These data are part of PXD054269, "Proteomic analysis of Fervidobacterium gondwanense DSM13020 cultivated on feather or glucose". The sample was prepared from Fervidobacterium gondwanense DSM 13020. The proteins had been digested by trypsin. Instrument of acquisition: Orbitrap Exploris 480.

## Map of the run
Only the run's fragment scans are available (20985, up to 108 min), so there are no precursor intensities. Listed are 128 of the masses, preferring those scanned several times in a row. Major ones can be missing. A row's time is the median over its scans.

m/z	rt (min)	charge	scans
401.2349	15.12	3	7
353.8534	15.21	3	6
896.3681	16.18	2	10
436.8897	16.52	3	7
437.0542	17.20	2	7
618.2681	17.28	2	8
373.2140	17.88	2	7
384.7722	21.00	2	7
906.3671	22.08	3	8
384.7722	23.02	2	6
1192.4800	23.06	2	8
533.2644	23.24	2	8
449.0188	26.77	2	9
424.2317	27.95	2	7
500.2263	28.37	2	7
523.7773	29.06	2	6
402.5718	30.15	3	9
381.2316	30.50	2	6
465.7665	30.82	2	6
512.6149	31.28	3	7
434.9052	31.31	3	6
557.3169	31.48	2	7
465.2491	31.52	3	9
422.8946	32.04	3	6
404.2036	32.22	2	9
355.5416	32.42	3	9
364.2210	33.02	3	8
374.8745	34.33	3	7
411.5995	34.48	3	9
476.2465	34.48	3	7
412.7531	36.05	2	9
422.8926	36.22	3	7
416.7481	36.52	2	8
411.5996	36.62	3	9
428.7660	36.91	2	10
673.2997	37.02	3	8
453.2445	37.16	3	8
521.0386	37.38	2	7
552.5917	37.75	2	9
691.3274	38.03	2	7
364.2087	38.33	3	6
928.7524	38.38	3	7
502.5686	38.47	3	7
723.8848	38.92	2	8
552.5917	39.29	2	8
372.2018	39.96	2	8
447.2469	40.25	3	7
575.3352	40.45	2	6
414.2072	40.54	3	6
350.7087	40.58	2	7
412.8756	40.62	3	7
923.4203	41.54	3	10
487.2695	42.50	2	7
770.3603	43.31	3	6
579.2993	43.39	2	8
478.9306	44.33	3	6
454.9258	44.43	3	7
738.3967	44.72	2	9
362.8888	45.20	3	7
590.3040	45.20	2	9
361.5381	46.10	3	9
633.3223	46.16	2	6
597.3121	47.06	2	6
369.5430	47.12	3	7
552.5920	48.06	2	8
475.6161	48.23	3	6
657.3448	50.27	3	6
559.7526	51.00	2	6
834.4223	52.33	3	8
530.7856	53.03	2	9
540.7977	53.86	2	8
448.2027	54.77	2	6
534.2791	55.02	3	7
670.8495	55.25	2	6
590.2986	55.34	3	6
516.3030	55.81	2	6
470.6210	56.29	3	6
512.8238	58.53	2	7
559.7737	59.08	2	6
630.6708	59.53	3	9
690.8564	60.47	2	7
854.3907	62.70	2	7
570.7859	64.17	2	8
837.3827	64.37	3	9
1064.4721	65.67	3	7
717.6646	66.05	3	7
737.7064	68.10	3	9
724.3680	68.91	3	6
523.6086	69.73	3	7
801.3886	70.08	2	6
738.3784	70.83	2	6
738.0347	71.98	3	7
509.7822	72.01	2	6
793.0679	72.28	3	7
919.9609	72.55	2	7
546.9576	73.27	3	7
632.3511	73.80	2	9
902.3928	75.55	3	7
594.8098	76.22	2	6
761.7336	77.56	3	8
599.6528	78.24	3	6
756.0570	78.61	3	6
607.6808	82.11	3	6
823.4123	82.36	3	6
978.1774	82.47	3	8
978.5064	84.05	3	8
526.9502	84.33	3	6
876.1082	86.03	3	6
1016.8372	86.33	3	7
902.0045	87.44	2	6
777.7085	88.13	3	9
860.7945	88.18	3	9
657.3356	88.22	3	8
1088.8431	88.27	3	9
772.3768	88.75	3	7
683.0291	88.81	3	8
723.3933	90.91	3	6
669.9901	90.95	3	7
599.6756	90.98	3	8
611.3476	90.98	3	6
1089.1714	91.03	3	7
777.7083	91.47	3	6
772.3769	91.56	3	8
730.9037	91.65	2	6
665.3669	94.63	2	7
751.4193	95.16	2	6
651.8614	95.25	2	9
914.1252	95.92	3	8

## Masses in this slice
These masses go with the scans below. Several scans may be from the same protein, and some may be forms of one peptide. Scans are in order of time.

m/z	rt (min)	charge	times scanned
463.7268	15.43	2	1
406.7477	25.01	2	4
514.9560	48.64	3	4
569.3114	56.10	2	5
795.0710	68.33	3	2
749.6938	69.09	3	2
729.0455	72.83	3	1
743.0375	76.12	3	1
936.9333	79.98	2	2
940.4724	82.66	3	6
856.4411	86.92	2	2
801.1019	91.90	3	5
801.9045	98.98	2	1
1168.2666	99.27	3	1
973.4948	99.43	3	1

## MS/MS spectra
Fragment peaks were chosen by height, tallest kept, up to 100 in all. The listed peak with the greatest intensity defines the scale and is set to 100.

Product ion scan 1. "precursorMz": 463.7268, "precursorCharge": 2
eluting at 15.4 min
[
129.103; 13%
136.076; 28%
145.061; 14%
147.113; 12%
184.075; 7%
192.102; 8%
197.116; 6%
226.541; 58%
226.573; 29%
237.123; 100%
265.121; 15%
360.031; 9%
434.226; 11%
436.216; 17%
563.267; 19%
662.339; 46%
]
Peak assignments: 147.11 -> y1, 434.23 -> y4, 563.27 -> y5, 662.34 -> y6, 265.12 -> b2, 129.10 -> y1-H2O, 237.12 -> a2, 136.08 -> imm Y
Proposed sequence: TYVEQ[+0.9840]SAK
How sure: 95%
Next best: n/a
Protein: Carbohydrate ABC transporter substrate-binding protein, CUT1 family (SAMN02745226_01350, A0A1M7SYG6)

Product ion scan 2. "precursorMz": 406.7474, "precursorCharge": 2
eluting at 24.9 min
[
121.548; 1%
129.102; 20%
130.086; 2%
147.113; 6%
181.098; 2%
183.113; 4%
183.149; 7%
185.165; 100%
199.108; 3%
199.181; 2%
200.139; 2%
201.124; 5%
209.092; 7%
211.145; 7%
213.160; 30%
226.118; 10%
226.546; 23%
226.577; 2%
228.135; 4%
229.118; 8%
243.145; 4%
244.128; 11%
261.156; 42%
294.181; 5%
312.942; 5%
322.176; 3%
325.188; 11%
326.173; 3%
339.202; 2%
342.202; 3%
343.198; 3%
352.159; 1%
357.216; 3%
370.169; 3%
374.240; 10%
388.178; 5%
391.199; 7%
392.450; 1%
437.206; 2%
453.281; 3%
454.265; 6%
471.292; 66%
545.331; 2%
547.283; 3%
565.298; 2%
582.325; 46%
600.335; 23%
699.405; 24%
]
Peak assignments: 147.11 -> y1, 261.16 -> y2, 374.24 -> y3, 471.29 -> y4, 600.34 -> y5, 699.41 -> y6, 213.16 -> b2, 342.20 -> b3, 129.10 -> y1-H2O, 130.09 -> y1-NH3, 243.15 -> y2-H2O, 244.13 -> y2-NH3, 357.22 -> y3-NH3, 453.28 -> y4-H2O, 454.27 -> y4-NH3, 582.33 -> y5-H2O, 185.17 -> a2, 183.15 -> int PL-CO, 200.14 -> int LN-CO, 201.12 -> int VE-CO, 211.15 -> int PL, 228.14 -> int LN, 229.12 -> int VE, 325.19 -> int PLN, 326.17 -> int VEP
Proposed sequence: IVEPLNK
How sure: 99%
Next best: n/a
Protein: Carbohydrate ABC transporter substrate-binding protein, CUT1 family (SAMN02745226_01350, A0A1M7SYG6)

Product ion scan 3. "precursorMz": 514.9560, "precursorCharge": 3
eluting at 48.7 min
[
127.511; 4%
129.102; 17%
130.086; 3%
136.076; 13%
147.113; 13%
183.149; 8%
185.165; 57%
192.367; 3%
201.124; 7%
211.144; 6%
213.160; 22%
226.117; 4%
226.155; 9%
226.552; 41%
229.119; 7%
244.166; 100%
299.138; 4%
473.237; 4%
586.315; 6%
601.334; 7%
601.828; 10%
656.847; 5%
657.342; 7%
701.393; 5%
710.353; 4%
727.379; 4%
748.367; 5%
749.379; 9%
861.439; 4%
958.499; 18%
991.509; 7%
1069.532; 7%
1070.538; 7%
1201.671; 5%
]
Relative to scan 2, the neutral mass is about 730.37 Da heavier. Recurring here: scan 2's b2 and y1. Shifted by that mass: scan 2's y2 to 991.51 (y8 here), y4 to 1201.67 (y10 here).
Peak assignments: 147.11 -> y1, 244.17 -> y2, 473.24 -> y4, 586.32 -> y5, 749.38 -> y6, 991.51 -> y8, 1201.67 -> y10, 601.33 -> y10²⁺, 213.16 -> b2, 129.10 -> y1-H2O, 130.09 -> y1-NH3, 226.16 -> y2-H2O, 656.85 -> y11-H2O²⁺, 657.34 -> y11-NH3²⁺, 185.17 -> a2, 183.15 -> int PL-CO, 201.12 -> int VE-CO, 211.14 -> int PL, 229.12 -> int VE, 136.08 -> imm Y
Proposed sequence: IVEPLNKYINDPK
How sure: 99%
Next best: n/a
Protein: Carbohydrate ABC transporter substrate-binding protein, CUT1 family (SAMN02745226_01350, A0A1M7SYG6)

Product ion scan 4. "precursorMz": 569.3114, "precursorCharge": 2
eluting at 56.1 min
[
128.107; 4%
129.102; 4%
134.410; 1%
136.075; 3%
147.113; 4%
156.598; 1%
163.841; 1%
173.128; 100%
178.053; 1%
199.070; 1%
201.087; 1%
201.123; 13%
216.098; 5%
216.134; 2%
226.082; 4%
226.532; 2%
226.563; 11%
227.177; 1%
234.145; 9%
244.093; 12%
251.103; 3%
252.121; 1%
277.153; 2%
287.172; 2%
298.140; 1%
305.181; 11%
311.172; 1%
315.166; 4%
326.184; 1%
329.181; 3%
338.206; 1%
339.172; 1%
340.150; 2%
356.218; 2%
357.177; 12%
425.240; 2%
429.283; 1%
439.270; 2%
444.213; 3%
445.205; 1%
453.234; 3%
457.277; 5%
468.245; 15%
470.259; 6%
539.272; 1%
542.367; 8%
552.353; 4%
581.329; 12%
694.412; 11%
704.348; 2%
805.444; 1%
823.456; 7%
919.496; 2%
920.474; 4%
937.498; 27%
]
Peak assignments: 147.11 -> y1, 234.15 -> y2, 305.18 -> y3, 468.25 -> y4, 581.33 -> y5, 694.41 -> y6, 823.46 -> y7, 937.50 -> y8, 201.12 -> b2, 315.17 -> b3, 129.10 -> y1-H2O, 216.13 -> y2-H2O, 805.44 -> y7-H2O, 920.47 -> y8-NH3, 298.14 -> b3-NH3, 173.13 -> a2, 287.17 -> a3, 216.10 -> int NE-CO, 226.08 -> int NE-H2O, 227.18 -> int LL, 244.09 -> int NE, 277.15 -> int LY, 338.21 -> int ELL-H2O, 356.22 -> int ELL, 357.18 -> int INE, 470.26 -> int INEL, 136.08 -> imm Y
Proposed sequence: SINELLYASK
How sure: 99%
Next best: n/a
Protein: Carbohydrate ABC transporter substrate-binding protein, CUT1 family (SAMN02745226_01350, A0A1M7SYG6)

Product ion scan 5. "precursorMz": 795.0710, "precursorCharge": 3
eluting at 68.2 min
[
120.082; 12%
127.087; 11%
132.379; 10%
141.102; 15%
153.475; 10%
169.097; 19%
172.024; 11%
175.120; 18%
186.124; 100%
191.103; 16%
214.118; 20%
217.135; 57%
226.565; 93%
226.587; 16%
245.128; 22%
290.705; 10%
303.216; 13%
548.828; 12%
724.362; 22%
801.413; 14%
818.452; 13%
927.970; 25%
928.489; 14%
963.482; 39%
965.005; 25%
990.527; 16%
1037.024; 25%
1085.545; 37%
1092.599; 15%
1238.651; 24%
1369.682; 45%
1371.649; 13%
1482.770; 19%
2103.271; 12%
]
Peak assignments: 175.12 -> y1, 303.22 -> y2, 990.53 -> y8, 1238.65 -> y10, 1369.68 -> y11, 1482.77 -> y12, 927.97 -> y16²⁺, 963.48 -> y17²⁺, 1037.02 -> y18²⁺, 1085.55 -> y19²⁺, 214.12 -> b2, 801.41 -> y6-NH3, 186.12 -> a2, 217.14 -> int PF-CO, 245.13 -> int PF, 120.08 -> imm F
Proposed sequence: NVPFAGTDVIMFTTAKEEEKR
How sure: 99%
Next best: n/a
Protein: Carbohydrate ABC transporter substrate-binding protein, CUT1 family (SAMN02745226_01350, A0A1M7SYG6)

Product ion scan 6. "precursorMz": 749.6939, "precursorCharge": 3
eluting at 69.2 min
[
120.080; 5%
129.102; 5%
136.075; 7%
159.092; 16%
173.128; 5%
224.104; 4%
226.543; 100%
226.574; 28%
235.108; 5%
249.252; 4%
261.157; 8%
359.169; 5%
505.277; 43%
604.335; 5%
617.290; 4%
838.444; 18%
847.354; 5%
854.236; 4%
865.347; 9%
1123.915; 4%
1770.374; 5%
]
Peak assignments: 261.16 -> y2, 505.28 -> y4, 604.34 -> y5, 838.44 -> y7, 865.35 -> b7, 129.10 -> y1-H2O, 847.35 -> b7-H2O, 235.11 -> int YA, 359.17 -> int PFN, 120.08 -> imm F, 136.08 -> imm Y, 159.09 -> imm W
Proposed sequence: AFRDNC[+57.0215]TWGTTVYAVPFNK
How sure: 90%
Next best: n/a
Protein: Carbohydrate ABC transporter substrate-binding protein, CUT1 family (SAMN02745226_01350, A0A1M7SYG6)

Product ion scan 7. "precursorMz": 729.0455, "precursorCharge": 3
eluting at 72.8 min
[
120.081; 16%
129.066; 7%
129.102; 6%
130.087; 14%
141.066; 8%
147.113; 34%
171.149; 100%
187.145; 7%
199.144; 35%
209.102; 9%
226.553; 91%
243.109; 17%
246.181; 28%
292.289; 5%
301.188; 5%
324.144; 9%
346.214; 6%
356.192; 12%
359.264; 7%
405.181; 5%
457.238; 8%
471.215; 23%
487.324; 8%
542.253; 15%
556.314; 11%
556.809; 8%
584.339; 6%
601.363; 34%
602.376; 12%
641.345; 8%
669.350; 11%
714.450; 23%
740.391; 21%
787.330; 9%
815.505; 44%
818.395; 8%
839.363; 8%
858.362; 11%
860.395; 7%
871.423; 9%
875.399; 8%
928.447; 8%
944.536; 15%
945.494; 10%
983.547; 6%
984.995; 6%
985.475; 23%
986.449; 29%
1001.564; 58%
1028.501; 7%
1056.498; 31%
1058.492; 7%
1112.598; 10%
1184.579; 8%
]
Peak assignments: 147.11 -> y1, 246.18 -> y2, 359.26 -> y3, 487.32 -> y4, 601.36 -> y5, 301.19 -> y5²⁺, 714.45 -> y6, 815.51 -> y7, 944.54 -> y8, 1001.56 -> y9, 199.14 -> b2, 346.21 -> b3, 669.35 -> b5, 740.39 -> b6, 871.42 -> b7, 928.45 -> b8, 985.48 -> b9, 1056.50 -> b10, 1184.58 -> b11, 129.10 -> y1-H2O, 130.09 -> y1-NH3, 584.34 -> y5-NH3, 983.55 -> y9-H2O, 1112.60 -> y10-NH3, 556.31 -> y10-H2O²⁺, 556.81 -> y10-NH3²⁺, 985.00 -> y18-H2O²⁺, 171.15 -> a2, 129.07 -> int GA, 209.10 -> int HA, 243.11 -> int NQ, 324.14 -> int WH, 356.19 -> int LNQ, 457.24 -> int TLNQ, 471.22 -> int FWH, 542.25 -> int FWHA, 120.08 -> imm F
Proposed sequence: VVFWHAMGGAQGETLNQIVK
How sure: 99%
Next best: n/a
Protein: Carbohydrate ABC transporter substrate-binding protein, CUT1 family (SAMN02745226_01350, A0A1M7SYG6)

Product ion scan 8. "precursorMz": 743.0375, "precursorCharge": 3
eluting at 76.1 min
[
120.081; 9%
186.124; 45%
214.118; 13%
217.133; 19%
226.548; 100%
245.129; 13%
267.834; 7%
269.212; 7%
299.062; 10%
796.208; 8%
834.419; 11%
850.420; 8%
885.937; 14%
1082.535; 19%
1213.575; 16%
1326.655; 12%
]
Against scan 5, this peptide measures about 156.10 Da lighter. Recurring here: that scan's b2. Shifted by that mass: scan 5's y8 to 834.42 (y7 here), y10 to 1082.54 (y9 here), y11 to 1213.58 (y10 here), y12 to 1326.66 (y11 here).
Peak assignments: 834.42 -> y7, 1082.54 -> y9, 1213.58 -> y10, 1326.66 -> y11, 214.12 -> b2, 186.12 -> a2, 120.08 -> imm F
Proposed sequence: NVPFAGTDVIMFTTAKEEEK
How sure: 90%
Next best: n/a
Protein: Carbohydrate ABC transporter substrate-binding protein, CUT1 family (SAMN02745226_01350, A0A1M7SYG6)

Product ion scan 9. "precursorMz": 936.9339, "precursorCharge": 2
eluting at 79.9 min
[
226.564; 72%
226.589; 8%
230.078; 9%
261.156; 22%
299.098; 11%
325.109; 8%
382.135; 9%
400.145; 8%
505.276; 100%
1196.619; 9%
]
Peak assignments: 261.16 -> y2, 505.28 -> y4, 1196.62 -> y11, 230.08 -> b2
Proposed sequence: DNC[+57.0215]TWGTTVYAVPFNK
How sure: 90%
Next best: n/a
Protein: Carbohydrate ABC transporter substrate-binding protein, CUT1 family (SAMN02745226_01350, A0A1M7SYG6)

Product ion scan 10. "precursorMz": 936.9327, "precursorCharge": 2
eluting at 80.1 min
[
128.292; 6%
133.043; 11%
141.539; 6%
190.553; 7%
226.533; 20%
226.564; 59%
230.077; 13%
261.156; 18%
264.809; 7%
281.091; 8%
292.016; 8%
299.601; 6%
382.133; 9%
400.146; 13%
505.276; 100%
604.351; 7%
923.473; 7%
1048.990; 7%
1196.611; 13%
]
Same precursor as scan 9 and at about the same time. Recurring here: that scan's b2, y2 and y4.
Peak assignments: 261.16 -> y2, 505.28 -> y4, 604.35 -> y5, 230.08 -> b2, 133.04 -> imm C(cam)
Proposed sequence: DNC[+57.0215]TWGTTVYAVPFNK
How sure: 90%
Next best: n/a
Protein: Carbohydrate ABC transporter substrate-binding protein, CUT1 family (SAMN02745226_01350, A0A1M7SYG6)

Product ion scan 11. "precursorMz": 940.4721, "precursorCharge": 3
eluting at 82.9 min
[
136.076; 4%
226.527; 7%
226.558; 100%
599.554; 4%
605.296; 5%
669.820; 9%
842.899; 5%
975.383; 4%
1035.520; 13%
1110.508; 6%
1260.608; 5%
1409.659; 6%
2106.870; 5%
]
Peak assignments: 1035.52 -> y9, 1110.51 -> b10, 605.30 -> b11²⁺, 669.82 -> b12²⁺, 1409.66 -> b13, 136.08 -> imm Y
Proposed sequence: AFNESHPDIVVEAVYIGNYNALQQK
How sure: 60%
Next best: n/a
Protein: Carbohydrate ABC transporter substrate-binding protein, CUT1 family (SAMN02745226_01350, A0A1M7SYG6), if the peptide is right

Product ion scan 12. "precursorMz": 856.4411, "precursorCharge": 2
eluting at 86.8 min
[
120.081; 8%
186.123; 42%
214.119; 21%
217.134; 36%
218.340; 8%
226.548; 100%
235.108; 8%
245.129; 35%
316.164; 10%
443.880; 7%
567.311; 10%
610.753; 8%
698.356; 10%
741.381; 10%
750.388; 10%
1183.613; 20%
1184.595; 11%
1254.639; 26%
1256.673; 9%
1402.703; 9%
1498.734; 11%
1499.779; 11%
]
Against scan 8, this peptide measures about 515.22 Da lighter. The peaks in common include scan 8's b2. Moved by the same mass: that scan's y9 to 567.31 (y5 here), y10 to 698.36 (y6 here).
Peak assignments: 567.31 -> y5, 698.36 -> y6, 1183.61 -> y11, 1254.64 -> y12, 1498.73 -> y14, 214.12 -> b2, 741.38 -> y14-NH3²⁺, 186.12 -> a2, 316.16 -> int PFA, 120.08 -> imm F
Proposed sequence: NVPFAGTDVIMFTTAK
How sure: 90%
Next best: n/a
Protein: Carbohydrate ABC transporter substrate-binding protein, CUT1 family (SAMN02745226_01350, A0A1M7SYG6)

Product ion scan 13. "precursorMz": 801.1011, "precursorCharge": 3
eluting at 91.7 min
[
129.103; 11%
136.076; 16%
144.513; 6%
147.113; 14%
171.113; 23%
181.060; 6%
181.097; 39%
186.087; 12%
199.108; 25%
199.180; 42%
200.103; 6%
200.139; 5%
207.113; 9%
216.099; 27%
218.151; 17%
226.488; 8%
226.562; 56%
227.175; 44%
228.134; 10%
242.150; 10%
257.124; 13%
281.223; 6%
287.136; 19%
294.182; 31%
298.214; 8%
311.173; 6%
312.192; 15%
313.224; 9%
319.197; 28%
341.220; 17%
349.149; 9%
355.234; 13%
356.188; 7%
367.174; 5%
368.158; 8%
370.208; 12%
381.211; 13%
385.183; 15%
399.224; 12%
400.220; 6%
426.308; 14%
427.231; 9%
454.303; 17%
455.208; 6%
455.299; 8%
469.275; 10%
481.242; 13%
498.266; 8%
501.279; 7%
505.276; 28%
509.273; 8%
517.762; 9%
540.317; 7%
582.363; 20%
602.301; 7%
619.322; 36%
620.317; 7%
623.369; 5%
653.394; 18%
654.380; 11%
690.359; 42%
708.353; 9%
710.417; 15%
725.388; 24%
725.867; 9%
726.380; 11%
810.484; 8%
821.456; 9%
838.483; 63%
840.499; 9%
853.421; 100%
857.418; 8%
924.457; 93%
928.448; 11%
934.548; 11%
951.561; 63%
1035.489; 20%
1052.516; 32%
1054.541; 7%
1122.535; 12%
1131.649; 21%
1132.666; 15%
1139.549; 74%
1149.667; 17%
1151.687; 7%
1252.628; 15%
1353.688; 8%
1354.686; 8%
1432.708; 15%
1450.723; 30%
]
Peak assignments: 147.11 -> y1, 218.15 -> y2, 319.20 -> y3, 505.28 -> y4, 619.32 -> y5, 690.36 -> y6, 853.42 -> y7, 924.46 -> y8, 1052.52 -> y9, 1139.55 -> y10, 1252.63 -> y11, 1353.69 -> y12, 1450.72 -> y13, 725.87 -> y13²⁺, 227.18 -> b2, 298.21 -> b3, 355.23 -> b4, 454.30 -> b5, 582.36 -> b6, 653.39 -> b7, 710.42 -> b8, 838.48 -> b9, 951.56 -> b10, 1149.67 -> b12, 129.10 -> y1-H2O, 200.14 -> y2-H2O, 602.30 -> y5-NH3, 1035.49 -> y9-NH3, 517.76 -> y9-H2O²⁺, 1122.54 -> y10-NH3, 1432.71 -> y13-H2O, 821.46 -> b9-NH3, 934.55 -> b10-NH3, 1131.65 -> b12-H2O, 199.18 -> a2, 426.31 -> a5, 810.48 -> a9, 171.11 -> int PT-CO, 181.10 -> int PT-H2O, 186.09 -> int GQ, 199.11 -> int PT, 200.10 -> int QA, 216.10 -> int SQ, 228.13 -> int VQ, 242.15 -> int QL, 257.12 -> int QAG, 287.14 -> int SQA, 294.18 -> int LPT-H2O, 312.19 -> int LPT, 341.22 -> int LAGV, 349.15 -> int YAN, 370.21 -> int AGQL, 385.18 -> int QAGQ, 399.22 -> int PTIS, 400.22 -> int ISQA, 136.08 -> imm Y, 1354.69 -> y12+i
Proposed sequence: LLAGVQAGQLPTISQAYANWTAK
How sure: 99%
Next best: n/a
Protein: Carbohydrate ABC transporter substrate-binding protein, CUT1 family (SAMN02745226_01350, A0A1M7SYG6)

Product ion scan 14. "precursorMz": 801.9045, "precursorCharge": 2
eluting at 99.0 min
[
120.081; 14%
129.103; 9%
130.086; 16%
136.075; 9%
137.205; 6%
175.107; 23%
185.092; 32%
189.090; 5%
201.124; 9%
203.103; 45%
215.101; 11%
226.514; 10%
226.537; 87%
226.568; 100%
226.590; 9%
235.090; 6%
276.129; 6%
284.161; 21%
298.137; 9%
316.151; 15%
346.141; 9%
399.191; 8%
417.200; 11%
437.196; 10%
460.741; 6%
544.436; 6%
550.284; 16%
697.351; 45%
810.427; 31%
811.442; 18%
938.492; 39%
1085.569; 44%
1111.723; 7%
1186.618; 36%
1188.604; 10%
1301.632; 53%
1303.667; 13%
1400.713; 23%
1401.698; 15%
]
Peak assignments: 437.20 -> y3, 550.28 -> y4, 697.35 -> y5, 810.43 -> y6, 938.49 -> y7, 1085.57 -> y8, 1186.62 -> y9, 1301.63 -> y10, 1400.71 -> y11, 203.10 -> b2, 417.20 -> b4, 185.09 -> b2-H2O, 284.16 -> b3-H2O, 399.19 -> b4-H2O, 175.11 -> a2, 201.12 -> int TV, 215.10 -> int VD, 298.14 -> int TVD-H2O, 316.15 -> int TVD, 120.08 -> imm F
Proposed sequence: TTVDTFQIFLMMR
How sure: 99%
Next best: n/a
Protein: Carbohydrate ABC transporter substrate-binding protein, CUT1 family (SAMN02745226_01350, A0A1M7SYG6)

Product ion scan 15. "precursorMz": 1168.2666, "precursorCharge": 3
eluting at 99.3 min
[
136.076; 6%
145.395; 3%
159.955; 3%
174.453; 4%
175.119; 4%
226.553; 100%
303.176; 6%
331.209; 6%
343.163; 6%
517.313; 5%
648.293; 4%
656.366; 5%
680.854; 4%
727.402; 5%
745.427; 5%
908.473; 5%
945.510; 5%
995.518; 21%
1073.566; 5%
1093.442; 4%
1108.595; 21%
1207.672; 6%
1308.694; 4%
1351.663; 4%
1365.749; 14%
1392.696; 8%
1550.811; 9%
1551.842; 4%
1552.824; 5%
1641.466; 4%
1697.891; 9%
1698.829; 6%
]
Peak assignments: 175.12 -> y1, 303.18 -> y3, 517.31 -> y5, 745.43 -> y7, 908.47 -> y8, 995.52 -> y9, 1108.60 -> y10, 1207.67 -> y11, 1308.69 -> y12, 1365.75 -> y13, 1550.81 -> y15, 1697.89 -> y16, 656.37 -> b6, 727.40 -> b7, 945.51 -> b9, 1073.57 -> b10, 343.16 -> int LND, 136.08 -> imm Y
Proposed sequence: LLDDKAAFAQGGYLNDIFGQGTVLSYIDTIAGR
How sure: 99%
Next best: n/a
Protein: Carbohydrate ABC transporter substrate-binding protein, CUT1 family (SAMN02745226_01350, A0A1M7SYG6)

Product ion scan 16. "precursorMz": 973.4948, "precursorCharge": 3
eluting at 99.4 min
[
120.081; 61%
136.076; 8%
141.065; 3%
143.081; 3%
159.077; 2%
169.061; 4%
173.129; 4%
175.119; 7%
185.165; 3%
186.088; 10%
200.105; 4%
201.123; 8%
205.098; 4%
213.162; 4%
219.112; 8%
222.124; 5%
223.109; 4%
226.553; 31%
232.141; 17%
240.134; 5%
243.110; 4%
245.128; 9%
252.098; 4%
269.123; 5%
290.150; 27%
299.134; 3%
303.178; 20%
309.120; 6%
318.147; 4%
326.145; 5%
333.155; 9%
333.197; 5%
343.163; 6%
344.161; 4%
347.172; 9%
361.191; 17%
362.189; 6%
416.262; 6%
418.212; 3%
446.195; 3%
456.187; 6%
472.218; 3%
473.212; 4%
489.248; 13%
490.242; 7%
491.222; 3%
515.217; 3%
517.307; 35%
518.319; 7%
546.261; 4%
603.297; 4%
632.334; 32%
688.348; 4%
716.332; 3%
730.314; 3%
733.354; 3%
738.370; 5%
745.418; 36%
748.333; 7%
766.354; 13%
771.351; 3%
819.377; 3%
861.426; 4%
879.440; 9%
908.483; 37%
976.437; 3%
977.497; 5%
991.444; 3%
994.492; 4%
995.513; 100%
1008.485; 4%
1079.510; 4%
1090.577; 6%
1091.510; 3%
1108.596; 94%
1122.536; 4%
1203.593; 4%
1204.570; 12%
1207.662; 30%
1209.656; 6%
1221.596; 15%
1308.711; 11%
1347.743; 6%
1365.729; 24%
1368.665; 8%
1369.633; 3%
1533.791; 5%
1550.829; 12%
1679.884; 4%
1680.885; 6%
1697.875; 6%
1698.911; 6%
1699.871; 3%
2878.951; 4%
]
Compared with scan 15, the neutral mass is about 584.32 Da lighter. The peaks in common include scan 15's y8, y9, y10, y11, y12, y13, y15 and y16. Shifted by that mass: scan 15's b7 to 143.08 (b2 here), b9 to 361.19 (b4 here), b10 to 489.25 (b5 here).
Peak assignments: 175.12 -> y1, 232.14 -> y2, 303.18 -> y3, 416.26 -> y4, 517.31 -> y5, 632.33 -> y6, 745.42 -> y7, 908.48 -> y8, 995.51 -> y9, 1108.60 -> y10, 1207.66 -> y11, 1308.71 -> y12, 1365.73 -> y13, 1550.83 -> y15, 1697.88 -> y16, 143.08 -> b2, 290.15 -> b3, 361.19 -> b4, 489.25 -> b5, 546.26 -> b6, 603.30 -> b7, 766.35 -> b8, 879.44 -> b9, 1221.60 -> b12, 1368.67 -> b13, 977.50 -> y9-H2O, 1090.58 -> y10-H2O, 1347.74 -> y13-H2O, 1533.79 -> y15-NH3, 1679.88 -> y16-H2O, 1680.89 -> y16-NH3, 472.22 -> b5-NH3, 748.33 -> b8-H2O, 861.43 -> b9-H2O, 976.44 -> b10-NH3, 1203.59 -> b12-H2O, 1204.57 -> b12-NH3, 141.07 -> int GT-H2O, 159.08 -> int GT, 173.13 -> int TV-CO, 186.09 -> int QG, 201.12 -> int TV, 205.10 -> int FG, 219.11 -> int AF, 243.11 -> int QGG, 333.16 -> int FGQ, 343.16 -> int LND, 347.17 -> int FAQ, 418.21 -> int AFAQ, 120.08 -> imm F, 136.08 -> imm Y
Proposed sequence: AAFAQGGYLNDIFGQGTVLSYIDTIAGR
How sure: 99%
Next best: n/a
Protein: Carbohydrate ABC transporter substrate-binding protein, CUT1 family (SAMN02745226_01350, A0A1M7SYG6)

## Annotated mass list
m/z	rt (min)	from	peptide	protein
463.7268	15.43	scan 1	TYVEQ[+0.9840]SAK	Carbohydrate ABC transporter substrate-binding protein, CUT1 family (A0A1M7SYG6)
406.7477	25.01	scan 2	IVEPLNK	Carbohydrate ABC transporter substrate-binding protein, CUT1 family (A0A1M7SYG6)
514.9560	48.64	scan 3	IVEPLNKYINDPK	Carbohydrate ABC transporter substrate-binding protein, CUT1 family (A0A1M7SYG6)
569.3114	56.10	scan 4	SINELLYASK	Carbohydrate ABC transporter substrate-binding protein, CUT1 family (A0A1M7SYG6)
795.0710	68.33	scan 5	NVPFAGTDVIMFTTAKEEEKR	Carbohydrate ABC transporter substrate-binding protein, CUT1 family (A0A1M7SYG6)
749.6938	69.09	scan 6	AFRDNC[+57.0215]TWGTTVYAVPFNK	Carbohydrate ABC transporter substrate-binding protein, CUT1 family (A0A1M7SYG6)
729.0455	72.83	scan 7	VVFWHAMGGAQGETLNQIVK	Carbohydrate ABC transporter substrate-binding protein, CUT1 family (A0A1M7SYG6)
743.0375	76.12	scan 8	NVPFAGTDVIMFTTAKEEEK	Carbohydrate ABC transporter substrate-binding protein, CUT1 family (A0A1M7SYG6)
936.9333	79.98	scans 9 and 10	DNC[+57.0215]TWGTTVYAVPFNK	Carbohydrate ABC transporter substrate-binding protein, CUT1 family (A0A1M7SYG6)
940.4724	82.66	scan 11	AFNESHPDIVVEAVYIGNYNALQQK (uncertain)	Carbohydrate ABC transporter substrate-binding protein, CUT1 family (A0A1M7SYG6), if the peptide is right
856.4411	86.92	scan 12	NVPFAGTDVIMFTTAK	Carbohydrate ABC transporter substrate-binding protein, CUT1 family (A0A1M7SYG6)
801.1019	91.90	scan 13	LLAGVQAGQLPTISQAYANWTAK	Carbohydrate ABC transporter substrate-binding protein, CUT1 family (A0A1M7SYG6)
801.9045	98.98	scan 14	TTVDTFQIFLMMR	Carbohydrate ABC transporter substrate-binding protein, CUT1 family (A0A1M7SYG6)
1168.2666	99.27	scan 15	LLDDKAAFAQGGYLNDIFGQGTVLSYIDTIAGR	Carbohydrate ABC transporter substrate-binding protein, CUT1 family (A0A1M7SYG6)
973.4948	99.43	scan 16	AAFAQGGYLNDIFGQGTVLSYIDTIAGR	Carbohydrate ABC transporter substrate-binding protein, CUT1 family (A0A1M7SYG6)

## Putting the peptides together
- Scans 1, 2, 3, 4, 5, 6, 7, 8, 9, 10, 12, 13, 14, 15 and 16: 14 peptides of Carbohydrate ABC transporter substrate-binding protein, CUT1 family (SAMN02745226_01350, A0A1M7SYG6). These scans cover residues 22-41, 67-89, 95-107, 121-139, 161-170, 191-203, 235-275 and 292-312 of its 419 residues. Scan 11 may belong here too.